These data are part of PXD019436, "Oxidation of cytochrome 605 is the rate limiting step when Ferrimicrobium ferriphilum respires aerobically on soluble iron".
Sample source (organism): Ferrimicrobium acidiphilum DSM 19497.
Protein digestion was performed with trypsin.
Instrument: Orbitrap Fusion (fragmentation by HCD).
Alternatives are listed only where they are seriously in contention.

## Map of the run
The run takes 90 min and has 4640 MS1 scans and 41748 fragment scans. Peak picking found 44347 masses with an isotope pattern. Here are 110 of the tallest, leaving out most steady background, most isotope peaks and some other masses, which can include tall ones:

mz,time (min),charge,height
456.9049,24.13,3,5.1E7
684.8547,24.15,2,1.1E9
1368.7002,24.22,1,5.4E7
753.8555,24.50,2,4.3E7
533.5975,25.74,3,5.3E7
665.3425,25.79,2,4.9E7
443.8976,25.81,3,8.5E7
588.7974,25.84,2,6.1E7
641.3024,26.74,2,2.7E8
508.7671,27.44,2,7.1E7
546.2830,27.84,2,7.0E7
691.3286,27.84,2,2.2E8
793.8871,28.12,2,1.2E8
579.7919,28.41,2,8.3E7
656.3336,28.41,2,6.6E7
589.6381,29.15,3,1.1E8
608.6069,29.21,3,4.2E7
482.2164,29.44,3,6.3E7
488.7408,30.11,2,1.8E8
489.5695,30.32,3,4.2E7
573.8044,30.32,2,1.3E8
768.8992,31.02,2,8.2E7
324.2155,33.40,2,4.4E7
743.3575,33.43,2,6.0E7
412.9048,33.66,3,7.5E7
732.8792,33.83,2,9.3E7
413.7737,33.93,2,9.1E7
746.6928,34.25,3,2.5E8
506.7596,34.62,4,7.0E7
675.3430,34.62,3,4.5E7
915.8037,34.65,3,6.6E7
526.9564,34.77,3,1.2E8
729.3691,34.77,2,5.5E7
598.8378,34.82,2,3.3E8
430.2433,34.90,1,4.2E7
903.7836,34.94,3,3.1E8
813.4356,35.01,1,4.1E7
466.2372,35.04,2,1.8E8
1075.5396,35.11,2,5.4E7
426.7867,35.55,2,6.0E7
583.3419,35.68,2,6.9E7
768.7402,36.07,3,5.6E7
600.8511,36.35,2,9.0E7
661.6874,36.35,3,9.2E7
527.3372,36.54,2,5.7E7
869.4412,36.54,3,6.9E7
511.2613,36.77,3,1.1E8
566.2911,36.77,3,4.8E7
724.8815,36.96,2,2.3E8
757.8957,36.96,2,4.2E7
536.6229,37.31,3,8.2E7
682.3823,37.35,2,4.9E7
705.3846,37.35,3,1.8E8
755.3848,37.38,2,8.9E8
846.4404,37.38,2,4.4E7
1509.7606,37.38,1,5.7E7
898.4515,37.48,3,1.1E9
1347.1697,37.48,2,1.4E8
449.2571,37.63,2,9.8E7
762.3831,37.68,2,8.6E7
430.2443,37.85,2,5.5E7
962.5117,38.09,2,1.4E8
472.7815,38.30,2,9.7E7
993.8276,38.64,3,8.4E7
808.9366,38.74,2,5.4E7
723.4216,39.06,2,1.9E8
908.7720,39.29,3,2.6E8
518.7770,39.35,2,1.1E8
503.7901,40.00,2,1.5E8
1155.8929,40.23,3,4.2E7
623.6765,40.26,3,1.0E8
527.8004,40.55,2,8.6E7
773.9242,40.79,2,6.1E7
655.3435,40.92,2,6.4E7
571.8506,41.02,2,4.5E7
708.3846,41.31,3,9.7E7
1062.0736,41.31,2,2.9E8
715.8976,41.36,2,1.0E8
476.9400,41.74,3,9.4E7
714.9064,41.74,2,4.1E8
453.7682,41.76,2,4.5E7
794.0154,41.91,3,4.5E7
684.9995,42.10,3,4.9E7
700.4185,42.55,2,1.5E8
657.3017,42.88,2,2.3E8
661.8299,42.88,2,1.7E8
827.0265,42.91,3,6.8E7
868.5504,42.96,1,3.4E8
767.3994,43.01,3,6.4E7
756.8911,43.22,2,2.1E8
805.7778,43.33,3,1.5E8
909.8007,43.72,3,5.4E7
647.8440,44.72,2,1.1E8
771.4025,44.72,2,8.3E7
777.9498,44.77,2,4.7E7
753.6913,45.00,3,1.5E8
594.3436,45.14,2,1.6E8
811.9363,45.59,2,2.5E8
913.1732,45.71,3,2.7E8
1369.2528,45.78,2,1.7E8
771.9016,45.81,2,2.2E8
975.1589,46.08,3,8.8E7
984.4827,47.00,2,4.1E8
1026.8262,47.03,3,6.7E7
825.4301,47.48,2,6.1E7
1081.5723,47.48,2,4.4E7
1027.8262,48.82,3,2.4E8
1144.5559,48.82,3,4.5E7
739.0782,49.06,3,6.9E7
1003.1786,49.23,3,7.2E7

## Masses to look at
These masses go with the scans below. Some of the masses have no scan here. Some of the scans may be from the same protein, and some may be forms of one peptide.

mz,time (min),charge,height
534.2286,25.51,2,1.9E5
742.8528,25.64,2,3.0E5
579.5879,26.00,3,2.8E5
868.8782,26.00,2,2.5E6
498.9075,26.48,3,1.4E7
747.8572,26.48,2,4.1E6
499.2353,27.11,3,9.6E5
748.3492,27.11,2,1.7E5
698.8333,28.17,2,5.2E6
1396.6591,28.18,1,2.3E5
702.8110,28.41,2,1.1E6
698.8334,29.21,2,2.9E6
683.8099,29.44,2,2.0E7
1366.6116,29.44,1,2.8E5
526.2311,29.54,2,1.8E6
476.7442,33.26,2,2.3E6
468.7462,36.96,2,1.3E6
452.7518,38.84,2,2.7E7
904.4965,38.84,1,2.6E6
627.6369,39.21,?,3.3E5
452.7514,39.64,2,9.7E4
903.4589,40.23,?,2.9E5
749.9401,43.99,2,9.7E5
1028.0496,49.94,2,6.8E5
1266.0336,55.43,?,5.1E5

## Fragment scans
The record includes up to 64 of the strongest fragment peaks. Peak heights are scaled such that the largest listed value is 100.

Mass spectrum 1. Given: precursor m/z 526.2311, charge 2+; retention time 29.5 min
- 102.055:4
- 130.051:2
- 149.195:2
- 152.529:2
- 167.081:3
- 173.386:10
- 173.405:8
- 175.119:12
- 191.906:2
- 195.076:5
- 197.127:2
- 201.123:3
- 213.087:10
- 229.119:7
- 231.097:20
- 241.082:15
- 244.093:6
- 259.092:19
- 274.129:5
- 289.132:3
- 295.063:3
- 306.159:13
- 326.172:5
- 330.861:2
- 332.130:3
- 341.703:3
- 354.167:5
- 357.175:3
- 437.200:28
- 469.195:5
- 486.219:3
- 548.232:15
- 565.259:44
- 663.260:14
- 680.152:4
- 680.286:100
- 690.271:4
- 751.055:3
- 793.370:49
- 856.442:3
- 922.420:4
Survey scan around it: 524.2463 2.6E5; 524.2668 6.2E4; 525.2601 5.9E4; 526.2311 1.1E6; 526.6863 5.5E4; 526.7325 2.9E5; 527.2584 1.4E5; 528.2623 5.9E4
Fragment ions: 680.286 y5, 793.370 y6, 565.259 y4, 437.200 y3, 231.097 a2, 259.092 b2, 241.082 b2-H2O, 548.232 y4-NH3, 663.260 y5-NH3, 306.159 y2, 175.119 y1, 229.119 int. ID, 244.093 int. DQ, 354.167 b3-H2O, 469.195 b4-H2O, 102.055 a1, 922.420 y7, 332.130 y5-NH3^2, 289.132 y2-NH3, 486.219 int. EIDQ, 201.123 int. ID-CO, 357.175 int. IDQ
Ranked matches:
1. EEIDQMMR (confidence 99%)
Protein: Chaperone protein DnaK (dnaK, A0A0D8FY77)

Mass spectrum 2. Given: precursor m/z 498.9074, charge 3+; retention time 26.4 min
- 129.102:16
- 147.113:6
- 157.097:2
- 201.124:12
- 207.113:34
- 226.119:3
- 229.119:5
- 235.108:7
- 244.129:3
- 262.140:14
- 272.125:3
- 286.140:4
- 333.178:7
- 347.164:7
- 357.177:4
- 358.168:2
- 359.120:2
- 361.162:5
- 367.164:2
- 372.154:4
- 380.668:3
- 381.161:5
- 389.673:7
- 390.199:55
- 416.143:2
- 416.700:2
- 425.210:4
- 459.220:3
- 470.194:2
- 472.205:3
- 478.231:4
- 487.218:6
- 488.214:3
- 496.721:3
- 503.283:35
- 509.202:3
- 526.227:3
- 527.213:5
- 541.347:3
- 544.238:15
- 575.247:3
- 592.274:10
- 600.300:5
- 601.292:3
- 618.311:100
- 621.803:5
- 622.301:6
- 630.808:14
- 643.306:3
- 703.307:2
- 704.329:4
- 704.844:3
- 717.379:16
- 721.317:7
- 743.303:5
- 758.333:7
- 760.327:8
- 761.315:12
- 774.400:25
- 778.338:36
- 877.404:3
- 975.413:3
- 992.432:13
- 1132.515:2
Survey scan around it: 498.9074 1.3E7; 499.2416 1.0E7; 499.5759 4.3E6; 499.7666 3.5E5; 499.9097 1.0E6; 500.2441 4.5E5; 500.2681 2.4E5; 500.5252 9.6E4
Fragment ions: 618.311 y6, 390.199 y4, 778.338 b7, 503.283 y5, 207.113 a2, 774.400 y8, 129.102 y1-H2O, 717.379 y7, 262.140 y2, 630.808 y12^2, 992.432 b9, 761.315 b7-NH3, 201.124 int. DL-CO, 592.274 b5, 760.327 b7-H2O, 721.317 b6, 389.673 b7^2, 333.178 y3, 235.108 b2, 487.218 int. KDNE, 147.113 y1, 622.301 y12-NH3^2, 361.162 b6^2, 381.161 b7-NH3^2, 229.119 int. DL, 621.803 y12-H2O^2, 600.300 y6-H2O, 286.140 int. EGV, 357.177 int. DLGA, 478.231 b4, 877.404 b8, 244.129 y2-H2O, 575.247 b5-NH3, 272.125 int. GVD, 975.413 b9-NH3, 380.668 b7-H2O^2, 496.721 b9^2, 703.307 b6-H2O, 416.143 int. DNEG, 1132.515 y11, 157.097 int. GV, 359.120 int. DNE
Ranked matches:
1. SFKDNEGVDLGADK (confidence 99%)
Protein: Chaperone protein DnaK (dnaK, A0A0D8FY77)

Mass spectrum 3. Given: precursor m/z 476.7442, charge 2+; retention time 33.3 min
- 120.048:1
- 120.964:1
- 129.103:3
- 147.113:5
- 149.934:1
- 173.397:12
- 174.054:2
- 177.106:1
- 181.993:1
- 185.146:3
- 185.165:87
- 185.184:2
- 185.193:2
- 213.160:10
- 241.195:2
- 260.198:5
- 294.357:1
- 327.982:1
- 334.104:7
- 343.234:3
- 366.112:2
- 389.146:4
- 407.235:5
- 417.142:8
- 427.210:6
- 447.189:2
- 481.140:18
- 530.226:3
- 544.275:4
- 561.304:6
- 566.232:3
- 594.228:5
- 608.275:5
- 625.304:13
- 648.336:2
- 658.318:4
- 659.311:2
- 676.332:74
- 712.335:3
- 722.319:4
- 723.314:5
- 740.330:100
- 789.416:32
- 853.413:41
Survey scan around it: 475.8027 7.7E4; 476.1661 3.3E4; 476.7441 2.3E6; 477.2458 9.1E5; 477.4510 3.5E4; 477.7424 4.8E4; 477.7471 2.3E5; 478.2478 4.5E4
Fragment ions: 740.330 y5, 185.165 a2, 676.332 y5-CH4SO, 853.413 y6, 789.416 y6-CH4SO, 481.140 int. DW[+31.9898]M[+15.9949], 625.304 y4, 213.160 b2, 334.104 int. DW[+31.9898], 427.210 y6^2, 561.304 y4-CH4SO, 594.228 int. IDW[+31.9898]M[+15.9949], 608.275 y4-NH3, 260.198 y2, 407.235 y3, 147.113 y1, 722.319 y5-H2O, 343.234 y3-CH4SO, 129.103 y1-H2O, 366.112 int. W[+31.9898]M[+15.9949], 447.189 int. IDW[+31.9898]
Ranked matches:
1. VIDW[+31.9898]M[+15.9949]IK (confidence 90%)
Protein: Chaperone protein DnaK (dnaK, A0A0D8FY77)

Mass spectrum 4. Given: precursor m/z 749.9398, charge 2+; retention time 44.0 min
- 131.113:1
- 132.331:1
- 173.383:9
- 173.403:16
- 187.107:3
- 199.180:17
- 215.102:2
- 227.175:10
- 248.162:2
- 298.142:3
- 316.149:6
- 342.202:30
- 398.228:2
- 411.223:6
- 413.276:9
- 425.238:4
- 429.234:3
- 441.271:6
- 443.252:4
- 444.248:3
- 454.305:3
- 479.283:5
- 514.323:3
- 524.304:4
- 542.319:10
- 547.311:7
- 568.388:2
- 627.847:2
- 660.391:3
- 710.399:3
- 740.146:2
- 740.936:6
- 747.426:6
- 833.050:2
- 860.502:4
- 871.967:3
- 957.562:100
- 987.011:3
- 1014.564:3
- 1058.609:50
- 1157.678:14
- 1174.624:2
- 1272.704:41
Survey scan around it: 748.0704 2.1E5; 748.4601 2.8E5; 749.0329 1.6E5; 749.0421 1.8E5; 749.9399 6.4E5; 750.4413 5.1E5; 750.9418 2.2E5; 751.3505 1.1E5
Fragment ions: 957.562 y9, 1058.609 y10, 1272.704 y12, 342.202 b3, 199.180 a2, 1157.678 y11, 542.319 b5, 227.175 b2, 413.276 a4, 547.311 y5, 747.426 y7, 740.936 precursor-H2O^2, 441.271 b4, 316.149 int. DVT, 479.283 y9^2, 524.304 b5-H2O, 860.502 y8, 429.234 int. LDVT, 514.323 a5, 298.142 int. DVT-H2O, 660.391 y6, 187.107 int. DV-CO, 627.847 y12-H2O^2, 215.102 int. DV, 248.162 y2
Ranked matches:
1. LLDVTPLSLGIETK (confidence 99%)
Protein: Chaperone protein DnaK (dnaK, A0A0D8FY77)

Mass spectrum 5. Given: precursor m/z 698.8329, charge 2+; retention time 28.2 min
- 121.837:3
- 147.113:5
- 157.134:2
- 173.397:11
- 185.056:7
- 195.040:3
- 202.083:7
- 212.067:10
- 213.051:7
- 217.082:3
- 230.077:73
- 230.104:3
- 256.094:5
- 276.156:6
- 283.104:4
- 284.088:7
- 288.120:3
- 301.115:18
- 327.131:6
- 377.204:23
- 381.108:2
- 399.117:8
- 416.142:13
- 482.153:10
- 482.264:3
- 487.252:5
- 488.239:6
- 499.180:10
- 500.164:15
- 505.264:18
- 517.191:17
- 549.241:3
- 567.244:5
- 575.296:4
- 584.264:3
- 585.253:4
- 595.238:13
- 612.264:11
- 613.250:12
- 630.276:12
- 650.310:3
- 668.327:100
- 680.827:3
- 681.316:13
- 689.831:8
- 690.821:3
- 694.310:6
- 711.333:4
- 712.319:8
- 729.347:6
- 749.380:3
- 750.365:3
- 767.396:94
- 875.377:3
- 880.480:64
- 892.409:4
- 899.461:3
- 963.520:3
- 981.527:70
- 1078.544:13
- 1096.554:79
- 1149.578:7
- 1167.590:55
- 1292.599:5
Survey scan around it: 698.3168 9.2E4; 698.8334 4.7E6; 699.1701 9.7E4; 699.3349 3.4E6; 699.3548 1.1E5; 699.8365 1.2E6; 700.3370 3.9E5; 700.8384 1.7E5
Fragment ions: 668.327 y5, 767.396 y6, 1096.554 y9, 230.077 b2, 981.527 y8, 880.480 y7, 1167.590 y10, 377.204 y3, 505.264 y4, 301.115 b3, 517.191 b5, 500.164 b5-NH3, 1078.544 y9-H2O, 416.142 b4, 613.250 b6-NH3, 630.276 b6, 612.264 b6-H2O, 499.180 b5-H2O, 212.067 b2-H2O, 399.117 b4-NH3, 689.831 precursor-H2O^2, 712.319 b7-NH3, 284.088 b3-NH3, 213.051 b2-NH3, 1149.578 y10-H2O, 202.083 a2, 729.347 b7, 488.239 y4-NH3, 276.156 y2, 487.252 y4-H2O, 147.113 y1, 283.104 b3-H2O, 575.296 y10-H2O^2, 711.333 b7-H2O, 892.409 b8, 217.082 int. DT, 749.380 y6-H2O, 288.120 int. ADT, 650.310 y5-H2O, 875.377 b8-NH3, 750.365 y6-NH3, 482.264 y8-H2O^2, 963.520 y8-H2O
Ranked matches:
1. NN[+0.9840]ADTLVYQTEK (confidence 80%)
2. N[+0.9840]NADTLVYQTEK (confidence 15%)
The fragments leave the site open.
Protein: Chaperone protein DnaK (dnaK, A0A0D8FY77)

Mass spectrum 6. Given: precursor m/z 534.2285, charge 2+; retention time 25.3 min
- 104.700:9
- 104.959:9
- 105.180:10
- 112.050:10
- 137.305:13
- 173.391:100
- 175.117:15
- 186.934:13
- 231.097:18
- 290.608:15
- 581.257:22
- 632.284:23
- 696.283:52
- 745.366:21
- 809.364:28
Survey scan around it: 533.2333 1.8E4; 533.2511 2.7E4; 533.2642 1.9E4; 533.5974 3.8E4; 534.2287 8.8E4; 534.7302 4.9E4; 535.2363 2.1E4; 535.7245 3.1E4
Relative to scan 1, the neutral mass is about 15.99 Da heavier. Recurring here: that scan's y1. Shifted by that mass: that scan's y4 to 581.257, y5 to 696.283, y6 to 809.364.
Fragment ions: 696.283 y5, 809.364 y6, 632.284 y5-CH4SO, 581.257 y4, 745.366 y6-CH4SO, 231.097 a2, 175.117 y1
Ranked matches:
1. EEIDQMM[+15.9949]R (confidence 50%)
2. EEIDQM[+15.9949]MR (confidence 50%)
The fragments leave the site open.
Protein: Chaperone protein DnaK (dnaK, A0A0D8FY77)

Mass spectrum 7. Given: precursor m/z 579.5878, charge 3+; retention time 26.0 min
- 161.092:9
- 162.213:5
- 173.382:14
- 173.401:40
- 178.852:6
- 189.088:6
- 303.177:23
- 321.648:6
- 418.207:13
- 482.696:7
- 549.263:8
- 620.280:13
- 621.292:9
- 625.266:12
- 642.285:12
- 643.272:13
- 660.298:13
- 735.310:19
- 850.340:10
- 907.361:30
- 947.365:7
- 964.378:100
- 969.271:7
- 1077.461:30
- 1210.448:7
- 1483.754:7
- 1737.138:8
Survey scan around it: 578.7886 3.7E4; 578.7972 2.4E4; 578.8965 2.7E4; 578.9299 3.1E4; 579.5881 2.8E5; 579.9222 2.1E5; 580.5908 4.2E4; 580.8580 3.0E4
Fragment ions: 964.378 y8, 907.361 y7, 1077.461 y9, 303.177 y2, 735.310 y5, 643.272 b7-NH3, 620.280 y4, 660.298 b7, 418.207 y3, 642.285 b7-H2O, 850.340 y6, 161.092 a2, 947.365 y8-NH3, 482.696 y8^2, 189.088 b2
Ranked matches:
1. STAGNTQLGGDDW[+15.9949]DQR (confidence 90%)
Protein: Chaperone protein DnaK (dnaK, A0A0D8FY77)

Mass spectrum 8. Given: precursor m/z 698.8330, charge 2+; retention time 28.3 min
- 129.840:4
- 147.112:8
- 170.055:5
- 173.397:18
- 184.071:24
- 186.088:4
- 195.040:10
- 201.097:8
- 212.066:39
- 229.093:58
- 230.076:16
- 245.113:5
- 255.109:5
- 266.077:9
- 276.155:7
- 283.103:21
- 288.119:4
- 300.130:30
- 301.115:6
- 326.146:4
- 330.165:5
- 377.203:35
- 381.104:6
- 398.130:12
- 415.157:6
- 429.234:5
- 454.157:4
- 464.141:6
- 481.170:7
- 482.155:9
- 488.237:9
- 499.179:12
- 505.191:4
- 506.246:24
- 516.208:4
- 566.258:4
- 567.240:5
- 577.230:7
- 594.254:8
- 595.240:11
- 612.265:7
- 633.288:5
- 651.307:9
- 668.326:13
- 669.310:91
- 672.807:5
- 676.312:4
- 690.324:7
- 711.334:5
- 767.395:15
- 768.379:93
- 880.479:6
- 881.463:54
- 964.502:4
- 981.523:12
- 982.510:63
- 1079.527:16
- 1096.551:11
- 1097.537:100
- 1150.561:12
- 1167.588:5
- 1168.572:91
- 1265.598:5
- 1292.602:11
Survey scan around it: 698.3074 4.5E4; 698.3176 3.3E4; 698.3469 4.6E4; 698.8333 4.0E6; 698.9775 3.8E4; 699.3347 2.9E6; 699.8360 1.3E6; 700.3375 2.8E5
Fragment ions: 1097.537 y9, 768.379 y6, 1168.572 y10, 669.310 y5, 982.510 y8, 229.093 b2, 881.463 y7, 212.066 b2-NH3, 377.203 y3, 300.130 b3, 506.246 y4, 283.103 b3-NH3, 1079.527 y9-H2O, 499.179 b5-NH3, 1150.561 y10-H2O, 398.130 b4-NH3, 488.237 y4-H2O, 147.112 y1, 201.097 a2, 276.155 y2, 612.265 b6-NH3, 690.324 precursor-NH3^2, 415.157 b4, 301.115 int. NAD, 1265.598 y11-NH3, 429.234 int. DTLV, 711.334 b7-NH3, 330.165 int. DTL, 516.208 b5, 964.502 y8-H2O, 186.088 int. NA, 288.119 int. ADT
Ranked matches:
1. NNADTLVYQ[+0.9840]TEK (confidence 99%)
Protein: Chaperone protein DnaK (dnaK, A0A0D8FY77)

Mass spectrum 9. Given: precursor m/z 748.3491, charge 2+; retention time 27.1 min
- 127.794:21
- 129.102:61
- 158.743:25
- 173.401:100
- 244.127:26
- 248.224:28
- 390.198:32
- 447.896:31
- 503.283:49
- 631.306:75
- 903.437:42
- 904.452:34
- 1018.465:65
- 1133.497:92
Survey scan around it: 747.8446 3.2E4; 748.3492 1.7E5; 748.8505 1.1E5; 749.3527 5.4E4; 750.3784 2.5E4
Against scan 2, the neutral mass is about 0.98 Da heavier. The peaks in common include scan 2's y4 and y5. Moved by the same mass, divided by the ion's charge: that scan's y11 to 1133.497, y12^2 to 631.306.
Fragment ions: 1133.497 y11, 631.306 y12^2, 1018.465 y10, 129.102 y1-H2O, 503.283 y5, 903.437 y9, 390.198 y4, 244.127 y2-H2O
Ranked matches:
1. SFKDN[+0.9840]EGVDLGADK (confidence 90%)
Protein: Chaperone protein DnaK (dnaK, A0A0D8FY77)

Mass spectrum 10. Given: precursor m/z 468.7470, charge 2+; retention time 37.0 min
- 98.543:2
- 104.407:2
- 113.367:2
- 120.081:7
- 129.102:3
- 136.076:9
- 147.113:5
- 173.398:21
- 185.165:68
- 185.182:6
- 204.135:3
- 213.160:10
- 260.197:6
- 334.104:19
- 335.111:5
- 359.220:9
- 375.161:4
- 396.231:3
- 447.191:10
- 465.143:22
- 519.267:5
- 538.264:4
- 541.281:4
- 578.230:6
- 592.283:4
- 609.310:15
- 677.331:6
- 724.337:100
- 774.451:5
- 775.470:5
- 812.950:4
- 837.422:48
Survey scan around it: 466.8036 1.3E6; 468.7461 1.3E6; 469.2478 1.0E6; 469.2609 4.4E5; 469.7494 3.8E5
Relative to scan 3, this peptide measures about 15.99 Da lighter. The peaks in common include scan 3's b2, y1 and y2. Shifted by that mass: scan 3's y4 to 609.310, y5 to 724.337, y6 to 837.422.
Fragment ions: 724.337 y5, 185.165 a2, 837.422 y6, 465.143 int. DW[+15.9949]M[+15.9949], 609.310 y4, 213.160 b2, 578.230 int. IDW[+15.9949]M[+15.9949], 260.197 y2, 147.113 y1, 592.283 y4-NH3, 129.102 y1-H2O
Ranked matches:
1. VIDW[+15.9949]M[+15.9949]IK (confidence 90%)
Protein: Chaperone protein DnaK (dnaK, A0A0D8FY77)

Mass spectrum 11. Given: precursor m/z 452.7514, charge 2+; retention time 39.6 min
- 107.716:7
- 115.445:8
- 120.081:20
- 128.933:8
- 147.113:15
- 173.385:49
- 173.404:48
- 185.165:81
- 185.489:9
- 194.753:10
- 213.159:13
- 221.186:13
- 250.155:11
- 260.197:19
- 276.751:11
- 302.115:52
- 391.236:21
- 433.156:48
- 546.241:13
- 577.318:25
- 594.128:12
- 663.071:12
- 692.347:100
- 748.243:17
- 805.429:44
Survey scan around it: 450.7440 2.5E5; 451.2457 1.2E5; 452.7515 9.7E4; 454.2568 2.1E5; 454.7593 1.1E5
Compared with scan 10, this peptide measures about 31.99 Da lighter. The peaks in common include scan 10's b2, y1 and y2. Shifted by that mass: scan 10's y4 to 577.318, y5 to 692.347, y6 to 805.429.
Fragment ions: 692.347 y5, 185.165 a2, 302.115 int. DW, 433.156 int. DWM, 805.429 y6, 577.318 y4, 391.236 y3, 260.197 y2, 147.113 y1, 213.159 b2, 546.241 int. IDWM
Ranked matches:
1. VIDWMIK (confidence 99%)
Protein: Chaperone protein DnaK (dnaK, A0A0D8FY77)

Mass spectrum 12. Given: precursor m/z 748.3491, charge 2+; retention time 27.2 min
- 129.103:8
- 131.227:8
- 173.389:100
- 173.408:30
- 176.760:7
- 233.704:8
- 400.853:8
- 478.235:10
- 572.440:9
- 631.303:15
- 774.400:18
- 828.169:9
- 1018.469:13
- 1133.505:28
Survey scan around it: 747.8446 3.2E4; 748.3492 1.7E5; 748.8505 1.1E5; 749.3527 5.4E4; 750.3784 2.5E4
The same precursor as scan 9 and at about the same time. Recurring here: scan 9's y10, y11 and y12^2.
Fragment ions: 1133.505 y11, 774.400 y8, 631.303 y12^2, 1018.469 y10, 478.235 b4, 129.103 y1-H2O
Ranked matches:
1. SFKDN[+0.9840]EGVDLGADK (confidence 85%)
Protein: Chaperone protein DnaK (dnaK, A0A0D8FY77)

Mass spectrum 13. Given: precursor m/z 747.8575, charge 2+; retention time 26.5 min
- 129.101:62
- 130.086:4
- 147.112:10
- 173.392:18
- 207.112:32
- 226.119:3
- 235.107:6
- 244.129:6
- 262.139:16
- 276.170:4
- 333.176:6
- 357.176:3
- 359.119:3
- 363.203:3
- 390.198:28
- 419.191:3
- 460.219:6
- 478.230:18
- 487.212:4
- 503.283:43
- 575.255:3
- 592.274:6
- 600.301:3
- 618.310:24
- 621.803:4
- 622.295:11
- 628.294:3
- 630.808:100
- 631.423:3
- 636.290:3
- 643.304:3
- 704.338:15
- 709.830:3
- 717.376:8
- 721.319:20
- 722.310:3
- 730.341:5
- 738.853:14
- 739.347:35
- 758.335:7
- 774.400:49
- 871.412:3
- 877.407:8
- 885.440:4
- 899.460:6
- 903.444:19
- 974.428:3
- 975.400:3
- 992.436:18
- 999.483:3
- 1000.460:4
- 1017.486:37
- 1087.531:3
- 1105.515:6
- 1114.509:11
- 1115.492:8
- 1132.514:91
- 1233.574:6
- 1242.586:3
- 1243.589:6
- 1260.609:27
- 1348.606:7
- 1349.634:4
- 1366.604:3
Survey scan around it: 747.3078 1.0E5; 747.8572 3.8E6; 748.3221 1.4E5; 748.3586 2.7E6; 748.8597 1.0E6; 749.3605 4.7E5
The same neutral mass as scan 2, in a different charge state and at about the same time. The peaks in common include scan 2's y3, y4, y5, y6, y7, y8, y11 and y12^2.
Fragment ions: 630.808 y12^2, 1132.514 y11, 129.101 y1-H2O, 774.400 y8, 503.283 y5, 1017.486 y10, 739.347 precursor-NH3^2, 207.112 a2, 390.198 y4, 1260.609 y12, 618.310 y6, 721.319 b6, 903.444 y9, 478.230 b4, 992.436 b9, 262.139 y2, 704.338 y13^2, 738.853 precursor-H2O^2, 622.295 y12-NH3^2, 1114.509 y11-H2O, 147.112 y1, 1115.492 y11-NH3, 717.376 y7, 877.407 b8, 1348.606 b13, 235.107 b2, 333.176 y3, 1243.589 y12-NH3, 244.129 y2-H2O, 1105.515 b10, 592.274 b5, 1233.574 b12, 460.219 b4-H2O, 1000.460 y10-NH3, 276.170 int. FK, 130.086 y1-NH3, 487.212 int. KDNE, 621.803 y12-H2O^2, 885.440 y9-H2O, 999.483 y10-H2O, 357.176 int. DLGA, 974.428 b9-H2O, 600.301 y6-H2O, 363.203 b3, 1242.586 y12-H2O, 975.400 b9-NH3, 359.119 int. DNE
Ranked matches:
1. SFKDNEGVDLGADK (confidence 99%)
Protein: Chaperone protein DnaK (dnaK, A0A0D8FY77)

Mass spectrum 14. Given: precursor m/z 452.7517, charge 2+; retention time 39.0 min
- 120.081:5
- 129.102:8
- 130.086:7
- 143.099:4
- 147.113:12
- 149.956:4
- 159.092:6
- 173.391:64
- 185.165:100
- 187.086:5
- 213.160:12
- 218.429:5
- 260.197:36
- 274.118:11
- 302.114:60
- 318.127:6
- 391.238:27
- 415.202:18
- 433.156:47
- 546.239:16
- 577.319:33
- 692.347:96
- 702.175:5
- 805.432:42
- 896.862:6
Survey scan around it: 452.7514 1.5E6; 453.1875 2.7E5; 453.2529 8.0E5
Same precursor as scan 11. Recurring here: scan 11's b2, y1, y2, y3, y4, y5 and y6.
Fragment ions: 185.165 a2, 692.347 y5, 302.114 int. DW, 433.156 int. DWM, 805.432 y6, 260.197 y2, 577.319 y4, 391.238 y3, 415.202 int. IDW, 546.239 int. IDWM, 147.113 y1, 213.160 b2, 274.118 int. DW-CO, 129.102 y1-H2O, 130.086 y1-NH3, 159.092 immonium W, 318.127 int. WM
Ranked matches:
1. VIDWMIK (confidence 99%)
Protein: Chaperone protein DnaK (dnaK, A0A0D8FY77)

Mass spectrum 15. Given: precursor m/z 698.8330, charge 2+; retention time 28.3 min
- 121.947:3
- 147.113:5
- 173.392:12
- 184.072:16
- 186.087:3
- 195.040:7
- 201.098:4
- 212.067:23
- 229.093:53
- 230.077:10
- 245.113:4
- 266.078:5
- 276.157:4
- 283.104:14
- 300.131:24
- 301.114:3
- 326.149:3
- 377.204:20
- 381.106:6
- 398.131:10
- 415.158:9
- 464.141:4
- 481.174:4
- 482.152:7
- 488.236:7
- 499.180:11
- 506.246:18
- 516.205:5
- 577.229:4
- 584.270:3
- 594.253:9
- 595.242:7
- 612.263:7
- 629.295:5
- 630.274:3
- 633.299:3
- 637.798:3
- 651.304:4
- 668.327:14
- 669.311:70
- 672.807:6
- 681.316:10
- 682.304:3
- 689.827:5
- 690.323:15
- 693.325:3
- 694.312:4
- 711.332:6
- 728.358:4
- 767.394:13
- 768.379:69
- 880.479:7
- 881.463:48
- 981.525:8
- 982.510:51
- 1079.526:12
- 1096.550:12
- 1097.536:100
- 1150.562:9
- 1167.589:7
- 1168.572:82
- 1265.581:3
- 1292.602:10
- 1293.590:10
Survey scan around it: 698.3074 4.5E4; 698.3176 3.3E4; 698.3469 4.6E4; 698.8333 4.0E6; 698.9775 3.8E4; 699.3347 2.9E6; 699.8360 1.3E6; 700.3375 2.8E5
The same precursor as scan 8 and at about the same time. The peaks in common include scan 8's y3, y4, y5, y6, y7, y8, y9 and y10.
Fragment ions: 1097.536 y9, 1168.572 y10, 669.311 y5, 768.379 y6, 229.093 b2, 982.510 y8, 881.463 y7, 300.131 b3, 212.067 b2-NH3, 377.204 y3, 506.246 y4, 690.323 precursor-NH3^2, 283.104 b3-NH3, 1079.526 y9-H2O, 499.180 b5-NH3, 398.131 b4-NH3, 415.158 b4, 1150.562 y10-H2O, 612.263 b6-NH3, 488.236 y4-H2O, 711.332 b7-NH3, 516.205 b5, 689.827 precursor-H2O^2, 147.113 y1, 629.295 b6, 276.157 y2, 201.098 a2, 728.358 b7, 651.304 y5-H2O, 186.087 int. NA, 633.299 y11-NH3^2, 1265.581 y11-NH3, 301.114 int. NAD
Ranked matches:
1. NNADTLVYQ[+0.9840]TEK (confidence 99%)
Protein: Chaperone protein DnaK (dnaK, A0A0D8FY77)

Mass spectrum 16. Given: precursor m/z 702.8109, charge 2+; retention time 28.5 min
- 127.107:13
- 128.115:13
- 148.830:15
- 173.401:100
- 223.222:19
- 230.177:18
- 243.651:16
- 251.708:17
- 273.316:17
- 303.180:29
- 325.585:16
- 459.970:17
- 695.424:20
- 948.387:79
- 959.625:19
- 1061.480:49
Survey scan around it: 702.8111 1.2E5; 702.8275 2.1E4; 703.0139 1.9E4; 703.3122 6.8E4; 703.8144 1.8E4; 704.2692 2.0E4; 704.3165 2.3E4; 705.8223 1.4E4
Fragment ions: 948.387 y8, 1061.480 y9, 303.180 y2
Ranked matches:
1. NTQLGGDDWDQR (confidence 80%)
Protein: Chaperone protein DnaK (dnaK, A0A0D8FY77), if the peptide is right

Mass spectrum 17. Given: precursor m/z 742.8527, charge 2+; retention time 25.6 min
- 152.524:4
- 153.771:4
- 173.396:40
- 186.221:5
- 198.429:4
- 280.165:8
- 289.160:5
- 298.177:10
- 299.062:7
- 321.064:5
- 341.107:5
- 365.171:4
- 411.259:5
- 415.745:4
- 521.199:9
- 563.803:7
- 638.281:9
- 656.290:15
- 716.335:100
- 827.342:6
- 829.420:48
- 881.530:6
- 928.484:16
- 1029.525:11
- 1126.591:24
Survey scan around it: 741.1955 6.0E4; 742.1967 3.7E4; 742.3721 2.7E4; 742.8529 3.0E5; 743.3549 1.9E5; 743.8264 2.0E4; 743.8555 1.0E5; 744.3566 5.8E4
Fragment ions: 716.335 y7, 829.420 y8, 1126.591 y11, 928.484 y9, 656.290 b7, 1029.525 y10, 298.177 int. PTV, 638.281 b7-H2O, 280.165 int. PTV-H2O, 563.803 y11^2, 341.107 b4-H2O, 411.259 int. PTVI, 289.160 y3
Ranked matches:
1. EGGDPTVIPNSEGGR (confidence 90%)
Protein: Chaperone protein DnaK (dnaK, A0A0D8FY77)

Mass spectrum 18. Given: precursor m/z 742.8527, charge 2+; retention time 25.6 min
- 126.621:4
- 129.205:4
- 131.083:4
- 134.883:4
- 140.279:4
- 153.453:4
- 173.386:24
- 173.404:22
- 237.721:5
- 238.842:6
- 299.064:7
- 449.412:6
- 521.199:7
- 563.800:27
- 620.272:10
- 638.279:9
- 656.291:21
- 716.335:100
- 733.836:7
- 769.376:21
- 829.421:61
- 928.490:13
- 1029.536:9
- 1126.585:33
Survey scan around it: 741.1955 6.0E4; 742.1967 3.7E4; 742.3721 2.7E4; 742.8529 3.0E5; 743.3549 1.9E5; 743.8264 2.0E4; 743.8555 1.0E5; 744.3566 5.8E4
Same precursor as scan 17 and at about the same time. The peaks in common include that scan's b7, y7, y8, y9, y10, y11 and y11^2.
Fragment ions: 716.335 y7, 829.421 y8, 1126.585 y11, 563.800 y11^2, 769.376 b8, 656.291 b7, 928.490 y9, 1029.536 y10, 638.279 b7-H2O
Ranked matches:
1. EGGDPTVIPNSEGGR (confidence 90%)
Protein: Chaperone protein DnaK (dnaK, A0A0D8FY77)

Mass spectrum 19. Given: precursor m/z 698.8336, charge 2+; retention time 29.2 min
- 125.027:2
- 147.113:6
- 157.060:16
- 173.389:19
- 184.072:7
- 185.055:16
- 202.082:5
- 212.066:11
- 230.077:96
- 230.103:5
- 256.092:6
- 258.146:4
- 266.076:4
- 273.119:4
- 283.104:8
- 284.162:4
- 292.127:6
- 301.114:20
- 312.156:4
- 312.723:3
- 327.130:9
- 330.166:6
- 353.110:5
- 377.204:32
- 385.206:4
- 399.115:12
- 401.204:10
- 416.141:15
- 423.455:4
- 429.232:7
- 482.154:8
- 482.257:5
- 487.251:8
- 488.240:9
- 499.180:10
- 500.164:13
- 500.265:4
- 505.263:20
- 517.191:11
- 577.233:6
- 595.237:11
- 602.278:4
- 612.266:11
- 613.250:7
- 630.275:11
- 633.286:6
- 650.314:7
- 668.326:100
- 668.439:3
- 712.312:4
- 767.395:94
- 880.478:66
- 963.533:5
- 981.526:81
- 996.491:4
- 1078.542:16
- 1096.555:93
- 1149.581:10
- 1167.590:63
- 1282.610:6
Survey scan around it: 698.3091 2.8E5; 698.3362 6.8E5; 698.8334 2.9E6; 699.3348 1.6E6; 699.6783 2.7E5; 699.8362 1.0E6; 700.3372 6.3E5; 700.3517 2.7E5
Fragment ions: 668.326 y5, 230.077 b2, 767.395 y6, 1096.555 y9, 981.526 y8, 880.478 y7, 1167.590 y10, 377.204 y3, 505.263 y4, 301.114 b3, 1078.542 y9-H2O, 416.141 b4, 500.164 b5-NH3, 399.115 b4-NH3, 612.266 b6-H2O, 630.275 b6, 212.066 b2-H2O, 517.191 b5, 499.180 b5-H2O, 401.204 int. ADTL, 1149.581 y10-H2O, 488.240 y4-NH3, 487.251 y4-H2O, 283.104 b3-H2O, 429.232 int. DTLV, 650.314 y5-H2O, 613.250 b6-NH3, 1282.610 y11, 292.127 int. YQ, 330.166 int. DTL, 147.113 y1, 202.082 a2, 482.257 y8-H2O^2, 258.146 y2-H2O, 602.278 a6, 273.119 a3, 312.156 int. DTL-H2O, 712.312 b7-NH3
Ranked matches:
1. NN[+0.9840]ADTLVYQTEK (confidence 95%)
2. N[+0.9840]NADTLVYQTEK (confidence 5%)
The fragments leave the site open.
Protein: Chaperone protein DnaK (dnaK, A0A0D8FY77)

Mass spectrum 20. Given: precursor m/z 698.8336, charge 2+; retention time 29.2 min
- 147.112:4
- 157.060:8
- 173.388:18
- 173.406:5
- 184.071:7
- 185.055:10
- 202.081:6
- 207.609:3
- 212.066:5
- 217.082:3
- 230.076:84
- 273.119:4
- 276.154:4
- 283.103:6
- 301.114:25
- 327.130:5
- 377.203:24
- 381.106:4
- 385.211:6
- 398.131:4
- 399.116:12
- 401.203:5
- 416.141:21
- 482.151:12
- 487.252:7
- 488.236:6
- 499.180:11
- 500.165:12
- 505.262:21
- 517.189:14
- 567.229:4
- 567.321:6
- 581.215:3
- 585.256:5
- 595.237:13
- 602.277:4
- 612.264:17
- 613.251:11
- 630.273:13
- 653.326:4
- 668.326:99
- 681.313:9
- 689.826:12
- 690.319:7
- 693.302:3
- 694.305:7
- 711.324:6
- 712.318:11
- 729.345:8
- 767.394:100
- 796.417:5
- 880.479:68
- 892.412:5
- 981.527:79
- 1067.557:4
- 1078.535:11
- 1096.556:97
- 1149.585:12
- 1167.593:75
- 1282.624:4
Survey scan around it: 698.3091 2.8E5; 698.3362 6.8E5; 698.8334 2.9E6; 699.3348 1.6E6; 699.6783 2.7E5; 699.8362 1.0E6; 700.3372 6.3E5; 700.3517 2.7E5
The same precursor as scan 19 and at about the same time. The peaks in common include that scan's y4, y5, y6, y7, y8, y9, y10 and y11.
Fragment ions: 767.394 y6, 668.326 y5, 1096.556 y9, 230.076 b2, 981.527 y8, 1167.593 y10, 880.479 y7, 301.114 b3, 377.203 y3, 416.141 b4, 505.262 y4, 612.264 b6-H2O, 517.189 b5, 630.273 b6, 399.116 b4-NH3, 689.826 precursor-H2O^2, 500.165 b5-NH3, 1149.585 y10-H2O, 712.318 b7-NH3, 1078.535 y9-H2O, 613.251 b6-NH3, 499.180 b5-H2O, 729.345 b7, 690.319 precursor-NH3^2, 487.252 y4-H2O, 711.324 b7-H2O, 488.236 y4-NH3, 202.081 a2, 283.103 b3-H2O, 401.203 int. ADTL, 212.066 b2-H2O, 892.412 b8, 276.154 y2, 1282.624 y11, 398.131 b4-H2O, 602.277 a6, 273.119 a3, 147.112 y1, 217.082 int. DT
Ranked matches:
1. NN[+0.9840]ADTLVYQTEK (confidence 80%)
2. N[+0.9840]NADTLVYQTEK (confidence 20%)
The fragments leave the site open.
Protein: Chaperone protein DnaK (dnaK, A0A0D8FY77)

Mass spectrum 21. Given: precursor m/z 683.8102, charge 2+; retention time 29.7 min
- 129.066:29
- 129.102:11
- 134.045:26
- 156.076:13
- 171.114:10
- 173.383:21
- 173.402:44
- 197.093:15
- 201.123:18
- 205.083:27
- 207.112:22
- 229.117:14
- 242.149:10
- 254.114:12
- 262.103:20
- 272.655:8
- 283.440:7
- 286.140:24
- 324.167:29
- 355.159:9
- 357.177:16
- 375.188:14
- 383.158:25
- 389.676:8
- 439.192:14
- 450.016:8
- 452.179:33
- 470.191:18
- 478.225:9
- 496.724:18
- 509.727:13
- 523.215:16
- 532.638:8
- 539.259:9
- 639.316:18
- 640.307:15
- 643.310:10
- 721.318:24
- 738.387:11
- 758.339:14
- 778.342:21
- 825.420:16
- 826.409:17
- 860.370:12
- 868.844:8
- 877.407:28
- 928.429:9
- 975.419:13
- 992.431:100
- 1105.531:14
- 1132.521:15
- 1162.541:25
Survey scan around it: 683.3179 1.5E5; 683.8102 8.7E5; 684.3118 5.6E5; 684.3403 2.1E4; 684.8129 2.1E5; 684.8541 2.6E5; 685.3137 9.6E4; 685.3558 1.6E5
Against scan 2, the neutral mass is about 128.09 Da lighter. The peaks in common include scan 2's b4, b6, b7, b7^2, b8, b9 and b9^2. Moved by the same mass: that scan's y2 to 134.045 (y1 here), y3 to 205.083 (y2 here), y4 to 262.103 (y3 here), y5 to 375.188 (y4 here).
Fragment ions: 992.431 b9, 129.066 int. GA, 877.407 b8, 205.083 y2, 134.045 y1, 1162.541 b11, 721.318 b6, 286.140 int. EGV, 207.112 a2, 778.342 b7, 262.103 y3, 496.724 b9^2, 201.123 int. DL-CO, 357.177 y4-H2O, 1132.521 y11, 1105.531 b10, 375.188 y4, 229.117 int. DL, 975.419 b9-NH3, 860.370 b8-NH3, 171.114 int. LG, 242.149 int. LGA, 478.225 b4, 389.676 b7^2
Ranked matches:
1. SFKDNEGVDLGAD (confidence 99%)
Protein: Chaperone protein DnaK (dnaK, A0A0D8FY77)

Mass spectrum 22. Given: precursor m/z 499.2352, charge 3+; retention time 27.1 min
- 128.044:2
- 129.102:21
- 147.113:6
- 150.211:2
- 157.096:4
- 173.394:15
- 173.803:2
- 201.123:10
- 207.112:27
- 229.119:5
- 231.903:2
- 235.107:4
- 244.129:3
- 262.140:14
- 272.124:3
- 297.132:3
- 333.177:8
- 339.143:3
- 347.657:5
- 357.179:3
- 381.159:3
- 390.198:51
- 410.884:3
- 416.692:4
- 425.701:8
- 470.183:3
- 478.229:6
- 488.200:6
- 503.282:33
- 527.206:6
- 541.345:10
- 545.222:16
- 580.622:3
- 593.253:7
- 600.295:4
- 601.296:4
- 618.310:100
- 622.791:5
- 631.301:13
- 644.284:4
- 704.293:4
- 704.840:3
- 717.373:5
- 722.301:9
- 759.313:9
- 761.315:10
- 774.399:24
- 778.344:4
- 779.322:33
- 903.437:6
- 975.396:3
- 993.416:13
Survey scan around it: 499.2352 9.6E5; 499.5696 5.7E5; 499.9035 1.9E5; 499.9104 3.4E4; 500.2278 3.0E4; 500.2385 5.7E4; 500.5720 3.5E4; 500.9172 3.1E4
The same neutral mass as scan 9, at another charge and at about the same time. The peaks in common include that scan's y4, y5, y9 and y12^2.
Fragment ions: 618.310 y6, 390.198 y4, 779.322 b7, 503.282 y5, 207.112 a2, 774.399 y8, 129.102 y1-H2O, 262.140 y2, 993.416 b9, 631.301 y12^2, 201.123 int. DL-CO, 761.315 b7-H2O, 722.301 b6, 333.177 y3, 593.253 b5, 488.200 int. KDN[+0.9840]E, 478.229 b4, 903.437 y9, 147.113 y1, 717.373 y7, 622.791 y12-NH3^2, 229.119 int. DL, 157.096 int. GV, 235.107 b2, 704.293 b6-H2O, 600.295 y6-H2O, 244.129 y2-H2O, 272.124 int. GVD, 381.159 b7-H2O^2, 357.179 int. DLGA, 704.840 y13^2, 297.132 b5^2
Ranked matches:
1. SFKDN[+0.9840]EGVDLGADK (confidence 99%)
Protein: Chaperone protein DnaK (dnaK, A0A0D8FY77)

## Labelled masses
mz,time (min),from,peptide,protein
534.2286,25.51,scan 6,EEIDQMM[+15.9949]R (site uncertain),dnaK
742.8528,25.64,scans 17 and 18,EGGDPTVIPNSEGGR,dnaK
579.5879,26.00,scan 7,STAGNTQLGGDDW[+15.9949]DQR,dnaK
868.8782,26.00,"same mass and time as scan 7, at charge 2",STAGNTQLGGDDW[+15.9949]DQR,dnaK
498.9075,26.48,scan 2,SFKDNEGVDLGADK,dnaK
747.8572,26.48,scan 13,SFKDNEGVDLGADK,dnaK
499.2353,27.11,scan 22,SFKDN[+0.9840]EGVDLGADK,dnaK
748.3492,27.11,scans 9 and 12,SFKDN[+0.9840]EGVDLGADK,dnaK
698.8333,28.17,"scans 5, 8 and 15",NNADTLVYQ[+0.9840]TEK,dnaK
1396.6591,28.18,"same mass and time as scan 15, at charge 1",NNADTLVYQ[+0.9840]TEK,dnaK
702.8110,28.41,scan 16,NTQLGGDDWDQR (uncertain),"dnaK, if the peptide is right"
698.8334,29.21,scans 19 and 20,NN[+0.9840]ADTLVYQTEK (site uncertain),dnaK
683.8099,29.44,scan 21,SFKDNEGVDLGAD,dnaK
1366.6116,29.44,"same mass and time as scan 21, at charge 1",SFKDNEGVDLGAD,dnaK
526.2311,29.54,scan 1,EEIDQMMR,dnaK
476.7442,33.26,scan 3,VIDW[+31.9898]M[+15.9949]IK,dnaK
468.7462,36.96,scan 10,VIDW[+15.9949]M[+15.9949]IK,dnaK
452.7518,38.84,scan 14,VIDWMIK,dnaK
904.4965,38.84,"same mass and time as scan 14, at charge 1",VIDWMIK,dnaK
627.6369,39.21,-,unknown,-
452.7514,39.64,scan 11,VIDWMIK,dnaK
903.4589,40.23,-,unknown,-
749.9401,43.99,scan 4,LLDVTPLSLGIETK,dnaK
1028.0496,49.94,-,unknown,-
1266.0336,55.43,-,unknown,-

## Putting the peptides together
- Scans 1, 2, 3, 4, 5, 6, 7, 8, 9, 10, 11, 12, 13, 14, 15, 17, 18, 19, 20, 21 and 22: 8 peptides of Chaperone protein DnaK (dnaK, A0A0D8FY77). These scans cover residues 20-34, 192-228, 363-376, 482-489 and 509-520 of its 618 residues. Scan 16 may belong here too.